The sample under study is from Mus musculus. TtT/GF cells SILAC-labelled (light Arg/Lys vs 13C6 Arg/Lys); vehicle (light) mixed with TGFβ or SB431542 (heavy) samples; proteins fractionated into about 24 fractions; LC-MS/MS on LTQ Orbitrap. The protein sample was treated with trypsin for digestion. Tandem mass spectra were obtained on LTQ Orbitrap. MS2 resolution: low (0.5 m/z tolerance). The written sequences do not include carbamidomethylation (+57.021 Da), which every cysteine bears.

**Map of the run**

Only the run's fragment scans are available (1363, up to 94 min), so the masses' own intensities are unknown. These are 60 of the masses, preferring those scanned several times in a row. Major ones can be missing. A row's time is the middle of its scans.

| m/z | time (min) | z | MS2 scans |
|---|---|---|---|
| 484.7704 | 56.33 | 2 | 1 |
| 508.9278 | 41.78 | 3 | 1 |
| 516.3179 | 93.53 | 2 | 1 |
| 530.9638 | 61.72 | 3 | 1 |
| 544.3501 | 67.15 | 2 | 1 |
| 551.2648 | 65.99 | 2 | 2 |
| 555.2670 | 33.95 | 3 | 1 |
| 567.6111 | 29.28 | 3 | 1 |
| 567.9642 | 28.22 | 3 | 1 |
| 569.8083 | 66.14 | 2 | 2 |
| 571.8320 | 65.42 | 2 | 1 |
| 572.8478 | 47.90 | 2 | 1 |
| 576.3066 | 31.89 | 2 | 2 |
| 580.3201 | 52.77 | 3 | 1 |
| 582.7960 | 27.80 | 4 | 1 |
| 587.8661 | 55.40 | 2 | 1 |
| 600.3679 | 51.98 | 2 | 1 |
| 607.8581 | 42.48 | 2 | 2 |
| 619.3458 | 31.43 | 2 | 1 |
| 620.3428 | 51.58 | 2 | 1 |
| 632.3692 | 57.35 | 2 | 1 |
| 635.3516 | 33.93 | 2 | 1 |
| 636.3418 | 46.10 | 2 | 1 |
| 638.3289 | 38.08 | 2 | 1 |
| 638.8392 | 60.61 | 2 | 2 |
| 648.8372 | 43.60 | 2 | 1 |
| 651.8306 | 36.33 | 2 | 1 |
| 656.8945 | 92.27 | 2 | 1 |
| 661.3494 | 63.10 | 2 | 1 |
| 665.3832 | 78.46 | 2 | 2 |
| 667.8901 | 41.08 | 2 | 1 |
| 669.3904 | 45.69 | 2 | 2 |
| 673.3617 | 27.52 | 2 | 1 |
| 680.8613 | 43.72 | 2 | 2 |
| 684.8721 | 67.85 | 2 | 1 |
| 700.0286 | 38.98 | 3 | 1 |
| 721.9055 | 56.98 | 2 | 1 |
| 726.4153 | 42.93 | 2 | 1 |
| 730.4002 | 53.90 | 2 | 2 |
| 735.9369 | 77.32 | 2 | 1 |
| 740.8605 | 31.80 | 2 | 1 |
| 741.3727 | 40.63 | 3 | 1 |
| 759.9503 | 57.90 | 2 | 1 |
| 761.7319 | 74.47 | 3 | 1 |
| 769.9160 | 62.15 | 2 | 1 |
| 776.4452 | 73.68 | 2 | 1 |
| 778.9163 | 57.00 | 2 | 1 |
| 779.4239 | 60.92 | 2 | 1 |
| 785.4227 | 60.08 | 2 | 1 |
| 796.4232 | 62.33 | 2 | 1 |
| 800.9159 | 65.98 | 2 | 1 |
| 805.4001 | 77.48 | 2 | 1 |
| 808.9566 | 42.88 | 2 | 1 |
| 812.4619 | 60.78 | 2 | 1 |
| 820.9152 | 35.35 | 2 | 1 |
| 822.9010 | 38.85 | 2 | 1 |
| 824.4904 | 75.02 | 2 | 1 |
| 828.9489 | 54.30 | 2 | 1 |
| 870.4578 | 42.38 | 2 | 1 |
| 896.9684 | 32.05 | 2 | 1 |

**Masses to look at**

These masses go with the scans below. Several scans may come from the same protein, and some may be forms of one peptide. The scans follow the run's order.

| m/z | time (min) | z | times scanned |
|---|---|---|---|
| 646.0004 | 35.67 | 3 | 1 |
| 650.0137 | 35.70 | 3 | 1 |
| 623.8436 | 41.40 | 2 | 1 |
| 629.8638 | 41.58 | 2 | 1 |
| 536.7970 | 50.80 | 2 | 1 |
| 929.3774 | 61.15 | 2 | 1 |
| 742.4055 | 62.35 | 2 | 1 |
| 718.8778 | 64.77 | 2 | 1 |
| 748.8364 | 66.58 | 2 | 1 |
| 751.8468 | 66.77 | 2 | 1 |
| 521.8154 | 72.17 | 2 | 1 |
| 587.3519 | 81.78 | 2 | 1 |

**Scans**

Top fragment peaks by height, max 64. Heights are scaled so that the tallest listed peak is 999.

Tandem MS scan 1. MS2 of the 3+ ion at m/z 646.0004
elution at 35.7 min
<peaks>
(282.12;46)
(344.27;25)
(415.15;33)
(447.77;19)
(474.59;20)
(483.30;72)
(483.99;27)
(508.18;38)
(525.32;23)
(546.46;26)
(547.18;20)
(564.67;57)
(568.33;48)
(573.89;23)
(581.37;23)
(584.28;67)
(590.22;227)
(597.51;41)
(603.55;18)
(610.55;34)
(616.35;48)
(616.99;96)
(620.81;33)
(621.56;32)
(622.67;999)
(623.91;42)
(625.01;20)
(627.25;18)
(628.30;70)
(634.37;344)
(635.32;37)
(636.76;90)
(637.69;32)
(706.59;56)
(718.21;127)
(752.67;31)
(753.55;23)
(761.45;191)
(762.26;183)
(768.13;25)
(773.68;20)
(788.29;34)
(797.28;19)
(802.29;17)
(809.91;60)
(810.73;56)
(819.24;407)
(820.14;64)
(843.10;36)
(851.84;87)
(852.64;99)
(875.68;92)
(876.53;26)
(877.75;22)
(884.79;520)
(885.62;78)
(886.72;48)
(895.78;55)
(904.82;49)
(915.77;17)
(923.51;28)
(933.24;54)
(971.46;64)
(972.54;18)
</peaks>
Peak annotations:
m/z 525.32: y4
m/z 971.46: y8
m/z 718.21: y12²⁺
m/z 761.45: y13²⁺
m/z 819.24: y14²⁺
m/z 884.79: y15²⁺
m/z 590.22: y15³⁺
m/z 622.67: y16³⁺
m/z 415.15: b4
m/z 483.30: b9²⁺
m/z 581.37: b11²⁺
m/z 851.84: b15²⁺
m/z 875.68: y15-H2O²⁺
m/z 282.12: b3-H2O
m/z 972.54: y8 iso1
Rank 1: APMDSHGLRPVLHYQSK (prob. 99%)
Protein: Integrin alpha-5 (Itga5, P11688)

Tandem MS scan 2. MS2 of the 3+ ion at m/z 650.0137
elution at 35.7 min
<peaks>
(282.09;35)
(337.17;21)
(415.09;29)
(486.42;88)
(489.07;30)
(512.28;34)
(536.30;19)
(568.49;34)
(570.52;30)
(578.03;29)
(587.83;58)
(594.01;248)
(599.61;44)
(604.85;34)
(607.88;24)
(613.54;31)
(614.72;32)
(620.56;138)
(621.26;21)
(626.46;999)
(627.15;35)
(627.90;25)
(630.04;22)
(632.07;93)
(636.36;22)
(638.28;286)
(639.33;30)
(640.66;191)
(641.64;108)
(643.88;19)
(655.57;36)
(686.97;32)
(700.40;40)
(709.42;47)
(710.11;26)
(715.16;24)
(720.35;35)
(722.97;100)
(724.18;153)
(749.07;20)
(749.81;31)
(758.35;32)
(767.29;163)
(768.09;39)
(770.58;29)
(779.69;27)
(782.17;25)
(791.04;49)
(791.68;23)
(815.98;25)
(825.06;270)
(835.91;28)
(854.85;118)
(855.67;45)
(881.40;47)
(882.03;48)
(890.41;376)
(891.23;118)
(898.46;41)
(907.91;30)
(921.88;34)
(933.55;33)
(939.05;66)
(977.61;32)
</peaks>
Compared with scan 1, this peptide measures about 12.04 Da heavier. Shared peaks include that scan's b4. Moved by the same mass, divided by the ion's charge: scan 1's y12²⁺ to 724.18, y13²⁺ to 767.29, y14²⁺ to 825.06, y15²⁺ to 890.41, y16³⁺ to 626.46.
Peak annotations:
m/z 977.61: y8
m/z 655.57: y11²⁺
m/z 724.18: y12²⁺
m/z 767.29: y13²⁺
m/z 825.06: y14²⁺
m/z 890.41: y15²⁺
m/z 939.05: y16²⁺
m/z 626.46: y16³⁺
m/z 415.09: b4
m/z 486.42: b9²⁺
m/z 640.66: b12²⁺
m/z 709.42: b13²⁺
m/z 854.85: b15²⁺
m/z 898.46: b16²⁺
m/z 620.56: y16-H2O³⁺
m/z 282.09: b3-H2O
m/z 621.26: b6-H2O
m/z 632.07: b12-H2O²⁺
Rank 1: APMDSHGLR(+6)PVLHYQSK(+6) (prob. 99%)
Protein: Integrin alpha-5 (Itga5, P11688)

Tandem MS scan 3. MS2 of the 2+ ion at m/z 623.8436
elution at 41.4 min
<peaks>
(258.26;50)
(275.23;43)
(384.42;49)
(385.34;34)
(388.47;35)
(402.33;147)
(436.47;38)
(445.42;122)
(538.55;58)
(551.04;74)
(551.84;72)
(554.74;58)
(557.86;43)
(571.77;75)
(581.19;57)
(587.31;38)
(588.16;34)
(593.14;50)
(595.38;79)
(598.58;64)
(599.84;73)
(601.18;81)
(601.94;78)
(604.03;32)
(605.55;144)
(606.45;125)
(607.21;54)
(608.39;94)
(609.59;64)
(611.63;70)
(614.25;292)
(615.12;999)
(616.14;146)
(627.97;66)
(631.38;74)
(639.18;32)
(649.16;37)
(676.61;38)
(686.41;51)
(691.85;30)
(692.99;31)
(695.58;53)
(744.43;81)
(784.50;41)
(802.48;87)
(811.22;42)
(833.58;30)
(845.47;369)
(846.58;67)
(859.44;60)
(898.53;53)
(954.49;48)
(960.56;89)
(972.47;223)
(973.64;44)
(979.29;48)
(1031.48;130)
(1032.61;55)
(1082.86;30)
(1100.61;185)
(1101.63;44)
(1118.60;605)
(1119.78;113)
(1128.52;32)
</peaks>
Peak annotations:
m/z 275.23: y2
m/z 445.42: y4
m/z 631.38: y5
m/z 744.43: y6
m/z 845.47: y7
m/z 960.56: y8
m/z 1031.48: y9
m/z 1118.60: y10
m/z 402.33: b4
m/z 802.48: b7
m/z 859.44: b8
m/z 972.47: b9
m/z 1100.61: b10
m/z 258.26: y2-NH3
m/z 784.50: b7-H2O
m/z 954.49: b9-H2O
m/z 615.12: prec-H2O²⁺
m/z 846.58: y7 iso1
m/z 973.64: b9 iso1
m/z 1032.61: y9 iso1
m/z 1119.78: y10 iso1
Rank 1: KSADTLWGIQK (prob. 99%)
Protein: L-lactate dehydrogenase A chain (Ldha, P06151)

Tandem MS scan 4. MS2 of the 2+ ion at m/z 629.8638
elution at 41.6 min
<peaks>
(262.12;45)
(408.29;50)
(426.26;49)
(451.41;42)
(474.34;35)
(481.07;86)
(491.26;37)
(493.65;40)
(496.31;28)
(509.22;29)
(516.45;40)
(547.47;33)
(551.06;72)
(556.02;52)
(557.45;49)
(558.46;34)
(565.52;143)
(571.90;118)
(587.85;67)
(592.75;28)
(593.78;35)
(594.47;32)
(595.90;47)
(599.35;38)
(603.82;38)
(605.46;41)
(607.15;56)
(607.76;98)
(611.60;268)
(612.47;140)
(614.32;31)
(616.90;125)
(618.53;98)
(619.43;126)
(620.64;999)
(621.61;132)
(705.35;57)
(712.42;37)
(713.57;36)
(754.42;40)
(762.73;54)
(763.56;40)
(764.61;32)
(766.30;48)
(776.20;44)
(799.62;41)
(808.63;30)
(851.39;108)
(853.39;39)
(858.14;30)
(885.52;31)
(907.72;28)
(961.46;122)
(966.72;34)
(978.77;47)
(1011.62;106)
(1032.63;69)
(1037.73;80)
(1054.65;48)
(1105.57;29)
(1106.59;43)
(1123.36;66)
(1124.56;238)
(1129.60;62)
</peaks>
Peak annotations:
m/z 451.41: y4
m/z 851.39: y7
m/z 1037.73: y9
m/z 1124.56: y10
m/z 408.29: b4
m/z 509.22: b5
m/z 619.43: y5-H2O
m/z 491.26: b5-H2O
m/z 961.46: b9-NH3
m/z 620.64: prec-H2O²⁺
Rank 1: K(+6)SADTLWGIQK(+6) (prob. 99%)
Protein: L-lactate dehydrogenase A chain (Ldha, P06151)

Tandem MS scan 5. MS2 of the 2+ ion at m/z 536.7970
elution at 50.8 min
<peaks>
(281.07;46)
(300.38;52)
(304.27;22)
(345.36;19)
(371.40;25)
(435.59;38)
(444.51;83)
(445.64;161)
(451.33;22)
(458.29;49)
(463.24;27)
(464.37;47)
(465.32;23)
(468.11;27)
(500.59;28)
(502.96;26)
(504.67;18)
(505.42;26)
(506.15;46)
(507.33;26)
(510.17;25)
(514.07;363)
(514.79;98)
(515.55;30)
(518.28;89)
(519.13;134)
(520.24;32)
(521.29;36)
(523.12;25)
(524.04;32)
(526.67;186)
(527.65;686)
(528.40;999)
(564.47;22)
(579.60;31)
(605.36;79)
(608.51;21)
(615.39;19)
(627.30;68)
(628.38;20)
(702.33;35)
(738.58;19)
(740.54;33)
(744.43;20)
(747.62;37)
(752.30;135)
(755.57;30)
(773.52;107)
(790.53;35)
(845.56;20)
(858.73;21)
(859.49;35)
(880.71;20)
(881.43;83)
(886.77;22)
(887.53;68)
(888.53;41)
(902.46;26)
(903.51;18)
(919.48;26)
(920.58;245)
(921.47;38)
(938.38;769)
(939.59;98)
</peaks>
Peak annotations:
m/z 300.38: y2
m/z 371.40: y3
m/z 458.29: y4
m/z 605.36: y5
m/z 752.30: y6
m/z 881.43: y7
m/z 938.38: y8
m/z 615.39: b5
m/z 702.33: b6
m/z 773.52: b7
m/z 920.58: b8
m/z 304.27: b3-NH3
m/z 451.33: b4-NH3
m/z 902.46: b8-H2O
m/z 527.65: prec-H2O²⁺
Rank 1: K(+6)GEFFSAFK(+6) (prob. 99%)
Protein: Xanthine dehydrogenase/oxidase (Xdh, Q00519)

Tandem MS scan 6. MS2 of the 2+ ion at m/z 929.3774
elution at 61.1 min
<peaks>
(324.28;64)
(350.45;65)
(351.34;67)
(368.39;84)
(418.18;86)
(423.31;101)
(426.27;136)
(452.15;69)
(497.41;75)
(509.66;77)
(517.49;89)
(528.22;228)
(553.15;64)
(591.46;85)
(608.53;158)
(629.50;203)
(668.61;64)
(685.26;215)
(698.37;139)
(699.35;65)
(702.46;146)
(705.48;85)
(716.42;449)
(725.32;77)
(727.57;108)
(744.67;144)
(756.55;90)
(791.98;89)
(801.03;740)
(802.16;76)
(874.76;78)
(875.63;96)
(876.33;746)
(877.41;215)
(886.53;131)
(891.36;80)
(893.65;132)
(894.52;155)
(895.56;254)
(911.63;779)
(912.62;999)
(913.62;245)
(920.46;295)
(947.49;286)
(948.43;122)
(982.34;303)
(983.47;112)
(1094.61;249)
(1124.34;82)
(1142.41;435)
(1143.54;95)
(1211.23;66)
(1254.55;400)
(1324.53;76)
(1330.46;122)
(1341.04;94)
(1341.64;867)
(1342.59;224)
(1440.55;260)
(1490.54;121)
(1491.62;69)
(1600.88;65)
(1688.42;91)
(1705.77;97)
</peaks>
Peak annotations:
m/z 368.39: y3
m/z 528.22: y4
m/z 629.50: y5
m/z 716.42: y6
m/z 876.33: y7
m/z 947.49: y8
m/z 1094.61: y9
m/z 1254.55: y10
m/z 1341.64: y11
m/z 1440.55: y12
m/z 1600.88: y13
m/z 801.03: y13²⁺
m/z 418.18: b3
m/z 517.49: b4
m/z 911.63: b7
m/z 982.34: b8
m/z 1142.41: b9
m/z 1330.46: b11
m/z 1490.54: b12
m/z 1705.77: b14
m/z 350.45: y3-H2O
m/z 351.34: y3-NH3
m/z 698.37: y6-H2O
m/z 1324.53: y11-NH3
m/z 791.98: y13-H2O²⁺
m/z 1124.34: b9-H2O
m/z 920.46: prec-H2O²⁺
m/z 877.41: y7 iso1
m/z 948.43: y8 iso1
m/z 983.47: b8 iso1
m/z 1143.54: b9 iso1
m/z 1342.59: y11 iso1
m/z 1491.62: b12 iso1
Rank 1: AWCVSCFACSTCNTK(+6) (prob. 99%)
Protein: LIM and senescent cell antigen-like-containing domain protein 1 (Lims1, Q99JW4)

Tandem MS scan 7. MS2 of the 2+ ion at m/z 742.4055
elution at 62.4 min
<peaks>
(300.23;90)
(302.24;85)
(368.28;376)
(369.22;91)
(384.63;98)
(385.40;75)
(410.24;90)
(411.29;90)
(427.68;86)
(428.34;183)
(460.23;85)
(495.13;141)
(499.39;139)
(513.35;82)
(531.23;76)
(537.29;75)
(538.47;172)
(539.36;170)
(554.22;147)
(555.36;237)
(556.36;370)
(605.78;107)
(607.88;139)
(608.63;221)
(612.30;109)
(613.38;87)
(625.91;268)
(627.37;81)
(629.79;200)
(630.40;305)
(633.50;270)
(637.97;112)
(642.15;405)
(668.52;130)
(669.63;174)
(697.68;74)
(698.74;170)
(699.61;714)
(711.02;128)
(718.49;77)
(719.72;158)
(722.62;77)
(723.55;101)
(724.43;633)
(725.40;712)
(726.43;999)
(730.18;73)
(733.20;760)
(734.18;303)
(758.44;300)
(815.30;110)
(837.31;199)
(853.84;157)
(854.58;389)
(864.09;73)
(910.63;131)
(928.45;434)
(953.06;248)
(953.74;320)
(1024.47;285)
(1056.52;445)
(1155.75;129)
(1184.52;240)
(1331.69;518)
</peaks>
Peak annotations:
m/z 300.23: y2
m/z 428.34: y3
m/z 556.36: y4
m/z 669.63: y5
m/z 726.43: y6
m/z 854.58: y7
m/z 427.68: y7²⁺
m/z 953.74: y8
m/z 1024.47: y9
m/z 1155.75: y10
m/z 460.23: b4
m/z 531.23: b5
m/z 630.40: b6
m/z 758.44: b7
m/z 815.30: b8
m/z 928.45: b9
m/z 1056.52: b10
m/z 1184.52: b11
m/z 1331.69: b12
m/z 410.24: y3-H2O
m/z 513.35: b5-H2O
m/z 612.30: b6-H2O
m/z 910.63: b9-H2O
m/z 733.20: prec-H2O²⁺
Rank 1: LSQMAVQGLQQFK(+6) (prob. 99%)
Protein: Translocation protein SEC63 homolog (Sec63, Q8VHE0)

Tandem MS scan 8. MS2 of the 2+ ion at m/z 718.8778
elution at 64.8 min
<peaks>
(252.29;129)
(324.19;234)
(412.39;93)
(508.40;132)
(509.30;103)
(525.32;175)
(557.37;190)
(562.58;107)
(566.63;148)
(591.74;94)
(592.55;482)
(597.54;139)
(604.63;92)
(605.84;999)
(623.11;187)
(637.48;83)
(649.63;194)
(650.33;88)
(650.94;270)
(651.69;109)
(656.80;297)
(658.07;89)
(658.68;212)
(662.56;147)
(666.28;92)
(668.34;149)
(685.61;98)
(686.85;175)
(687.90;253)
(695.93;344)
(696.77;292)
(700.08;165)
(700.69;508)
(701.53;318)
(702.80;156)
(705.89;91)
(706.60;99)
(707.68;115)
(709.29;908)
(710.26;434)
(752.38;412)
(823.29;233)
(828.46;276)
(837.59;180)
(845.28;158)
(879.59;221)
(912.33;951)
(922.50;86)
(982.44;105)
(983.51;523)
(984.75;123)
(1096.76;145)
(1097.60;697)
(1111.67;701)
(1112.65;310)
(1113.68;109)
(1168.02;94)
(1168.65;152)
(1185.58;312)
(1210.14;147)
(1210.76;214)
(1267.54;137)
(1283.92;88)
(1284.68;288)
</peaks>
Peak annotations:
m/z 252.29: y2
m/z 592.55: y5
m/z 752.38: y6
m/z 912.33: y7
m/z 983.51: y8
m/z 1097.60: y9
m/z 1210.76: y10
m/z 605.84: y10²⁺
m/z 662.56: y11²⁺
m/z 525.32: b5
m/z 685.61: b6
m/z 845.28: b7
m/z 1185.58: b10
m/z 1284.68: b11
m/z 508.40: b5-NH3
m/z 668.34: b6-NH3
m/z 828.46: b7-NH3
m/z 982.44: b9-NH3
m/z 1168.65: b10-NH3
Rank 1: ILLNACCPGWVK(+6) (prob. 99%)
Protein: Carbonyl reductase [NADPH] 3 (Cbr3, Q8K354)

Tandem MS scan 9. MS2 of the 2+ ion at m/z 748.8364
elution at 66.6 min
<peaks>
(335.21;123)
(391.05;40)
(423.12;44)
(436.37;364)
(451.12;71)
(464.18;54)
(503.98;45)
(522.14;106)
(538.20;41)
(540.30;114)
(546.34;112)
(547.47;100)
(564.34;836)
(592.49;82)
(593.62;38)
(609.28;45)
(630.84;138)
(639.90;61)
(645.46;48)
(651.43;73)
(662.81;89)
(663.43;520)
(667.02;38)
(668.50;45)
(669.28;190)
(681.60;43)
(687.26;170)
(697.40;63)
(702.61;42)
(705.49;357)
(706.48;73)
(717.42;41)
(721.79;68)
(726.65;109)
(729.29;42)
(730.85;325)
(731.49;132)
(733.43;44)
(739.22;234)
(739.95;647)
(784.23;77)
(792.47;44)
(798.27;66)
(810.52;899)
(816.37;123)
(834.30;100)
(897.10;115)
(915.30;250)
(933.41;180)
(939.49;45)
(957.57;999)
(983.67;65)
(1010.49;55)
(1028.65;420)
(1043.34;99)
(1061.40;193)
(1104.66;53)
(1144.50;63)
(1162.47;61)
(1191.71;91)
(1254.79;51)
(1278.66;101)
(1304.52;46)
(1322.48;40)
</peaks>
Peak annotations:
m/z 335.21: y2
m/z 436.37: y3
m/z 564.34: y4
m/z 663.43: y5
m/z 810.52: y6
m/z 957.57: y7
m/z 1028.65: y8
m/z 1191.71: y9
m/z 1278.66: y10
m/z 639.90: y10²⁺
m/z 540.30: b5
m/z 687.26: b6
m/z 834.30: b7
m/z 933.41: b8
m/z 1162.47: b10
m/z 546.34: y4-H2O
m/z 645.46: y5-H2O
m/z 792.47: y6-H2O
m/z 939.49: y7-H2O
m/z 1010.49: y8-H2O
m/z 630.84: y10-H2O²⁺
m/z 522.14: b5-H2O
m/z 669.28: b6-H2O
m/z 816.37: b7-H2O
m/z 1144.50: b10-H2O
m/z 739.95: prec-H2O²⁺
Rank 1: MSSYAFFVQTCR (prob. 99%)
Protein: High mobility group protein B1 (Hmgb1, P63158) (or a close relative)

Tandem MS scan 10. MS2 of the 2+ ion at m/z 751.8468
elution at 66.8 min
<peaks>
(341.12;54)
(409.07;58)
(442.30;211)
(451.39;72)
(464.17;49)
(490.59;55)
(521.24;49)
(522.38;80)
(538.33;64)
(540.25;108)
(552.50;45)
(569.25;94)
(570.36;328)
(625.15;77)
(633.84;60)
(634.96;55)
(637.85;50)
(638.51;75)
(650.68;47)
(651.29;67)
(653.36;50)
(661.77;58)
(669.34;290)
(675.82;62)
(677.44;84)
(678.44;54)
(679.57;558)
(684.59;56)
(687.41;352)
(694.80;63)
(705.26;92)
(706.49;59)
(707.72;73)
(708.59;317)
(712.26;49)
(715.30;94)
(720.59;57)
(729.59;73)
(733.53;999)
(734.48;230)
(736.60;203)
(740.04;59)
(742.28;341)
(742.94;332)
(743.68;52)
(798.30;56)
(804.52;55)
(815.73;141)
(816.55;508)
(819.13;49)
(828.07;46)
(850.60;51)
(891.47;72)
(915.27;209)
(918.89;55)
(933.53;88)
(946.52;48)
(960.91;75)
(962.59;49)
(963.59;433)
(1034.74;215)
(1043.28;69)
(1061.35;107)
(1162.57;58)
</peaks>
Compared with scan 9, the neutral mass is about 6.02 Da heavier. Shared peaks include that scan's b5, b6, b8 and b10. Shifted by that mass: that scan's y2 to 341.12, y3 to 442.30, y4 to 570.36, y6 to 816.55, y7 to 963.59.
Peak annotations:
m/z 341.12: y2
m/z 442.30: y3
m/z 570.36: y4
m/z 816.55: y6
m/z 963.59: y7
m/z 1034.74: y8
m/z 540.25: b5
m/z 687.41: b6
m/z 933.53: b8
m/z 1162.57: b10
m/z 946.52: y7-NH3
m/z 677.44: y11-H2O²⁺
m/z 451.39: b4-H2O
m/z 522.38: b5-H2O
m/z 669.34: y5 or b6-H2O
m/z 742.94: prec-H2O²⁺
Rank 1: MSSYAFFVQTCR(+6) (prob. 99%)
Protein: High mobility group protein B1 (Hmgb1, P63158) (or a close relative)

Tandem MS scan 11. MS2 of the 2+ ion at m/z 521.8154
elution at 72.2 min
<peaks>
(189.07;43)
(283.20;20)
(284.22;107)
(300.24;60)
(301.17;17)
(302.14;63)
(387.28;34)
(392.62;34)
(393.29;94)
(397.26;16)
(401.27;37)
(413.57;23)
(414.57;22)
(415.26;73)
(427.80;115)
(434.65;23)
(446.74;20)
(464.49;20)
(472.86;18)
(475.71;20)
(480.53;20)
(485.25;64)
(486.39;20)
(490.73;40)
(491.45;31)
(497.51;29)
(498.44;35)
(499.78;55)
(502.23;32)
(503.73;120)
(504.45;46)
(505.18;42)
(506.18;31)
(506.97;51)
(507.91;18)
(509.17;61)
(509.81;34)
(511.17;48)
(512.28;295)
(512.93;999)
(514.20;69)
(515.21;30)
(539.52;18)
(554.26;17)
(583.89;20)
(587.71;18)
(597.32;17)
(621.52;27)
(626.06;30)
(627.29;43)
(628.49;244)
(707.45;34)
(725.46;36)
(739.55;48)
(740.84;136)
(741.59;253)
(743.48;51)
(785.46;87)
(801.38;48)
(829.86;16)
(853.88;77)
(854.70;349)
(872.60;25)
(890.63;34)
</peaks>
Peak annotations:
m/z 300.24: y2
m/z 628.49: y5
m/z 741.59: y6
m/z 854.70: y7
m/z 427.80: y7²⁺
m/z 189.07: b2
m/z 302.14: b3
m/z 415.26: b4
m/z 743.48: b7
m/z 890.63: b8
m/z 284.22: b3-H2O
m/z 512.28: b5-NH3
m/z 725.46: b7-H2O
m/z 872.60: b8-H2O
m/z 512.93: prec-H2O²⁺
Rank 1: STLINTLFK(+6) (prob. 99%)
Protein: Septin-9 (Septin9, Q80UG5)

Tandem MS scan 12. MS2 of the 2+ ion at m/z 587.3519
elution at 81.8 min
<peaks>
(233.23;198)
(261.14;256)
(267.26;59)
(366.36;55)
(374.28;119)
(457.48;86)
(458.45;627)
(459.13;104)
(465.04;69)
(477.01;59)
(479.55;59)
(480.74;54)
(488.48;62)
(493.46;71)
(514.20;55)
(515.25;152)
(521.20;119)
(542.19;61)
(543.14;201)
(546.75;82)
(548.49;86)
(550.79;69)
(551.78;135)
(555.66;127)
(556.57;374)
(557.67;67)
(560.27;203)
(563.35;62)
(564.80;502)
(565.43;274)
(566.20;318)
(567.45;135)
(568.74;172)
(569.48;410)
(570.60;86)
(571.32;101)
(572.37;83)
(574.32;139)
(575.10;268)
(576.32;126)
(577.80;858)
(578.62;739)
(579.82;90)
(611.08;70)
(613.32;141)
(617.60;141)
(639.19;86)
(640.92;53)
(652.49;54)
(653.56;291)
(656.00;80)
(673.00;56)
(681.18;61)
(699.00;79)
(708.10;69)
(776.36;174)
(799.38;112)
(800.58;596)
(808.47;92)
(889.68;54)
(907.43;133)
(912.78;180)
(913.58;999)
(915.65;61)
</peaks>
Peak annotations:
m/z 267.26: y2
m/z 366.36: y3
m/z 479.55: y4
m/z 566.20: y5
m/z 653.56: y6
m/z 800.58: y7
m/z 913.58: y8
m/z 457.48: y8²⁺
m/z 261.14: b2
m/z 374.28: b3
m/z 521.20: b4
m/z 808.47: b7
m/z 907.43: b8
m/z 889.68: b8-H2O
m/z 233.23: a2
m/z 493.46: a4
Rank 1: FLLFSSLVNK(+6) (prob. 99%)
Protein: BOS complex subunit NOMO1 (Nomo1, Q6GQT9)

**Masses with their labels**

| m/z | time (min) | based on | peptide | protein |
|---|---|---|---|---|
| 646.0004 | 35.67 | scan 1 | APMDSHGLRPVLHYQSK | Itga5 |
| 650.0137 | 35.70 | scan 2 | APMDSHGLR(+6)PVLHYQSK(+6) | Itga5 |
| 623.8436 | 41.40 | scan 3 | KSADTLWGIQK | Ldha |
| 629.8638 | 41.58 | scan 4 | K(+6)SADTLWGIQK(+6) | Ldha |
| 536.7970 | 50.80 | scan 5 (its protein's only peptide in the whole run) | K(+6)GEFFSAFK(+6) | Xdh (rests on one peptide) |
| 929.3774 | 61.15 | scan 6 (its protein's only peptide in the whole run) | AWCVSCFACSTCNTK(+6) | Lims1 (rests on one peptide) |
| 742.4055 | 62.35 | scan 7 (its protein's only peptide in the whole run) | LSQMAVQGLQQFK(+6) | Sec63 (rests on one peptide) |
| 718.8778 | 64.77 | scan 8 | ILLNACCPGWVK(+6) | Cbr3 |
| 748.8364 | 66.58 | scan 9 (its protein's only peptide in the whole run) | MSSYAFFVQTCR | Hmgb1 (or a close relative) (rests on one peptide) |
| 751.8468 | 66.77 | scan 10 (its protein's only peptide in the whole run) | MSSYAFFVQTCR(+6) | Hmgb1 (or a close relative) (rests on one peptide) |
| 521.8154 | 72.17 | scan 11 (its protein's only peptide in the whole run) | STLINTLFK(+6) | Septin9 (rests on one peptide) |
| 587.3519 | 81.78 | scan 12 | FLLFSSLVNK(+6) | Nomo1 |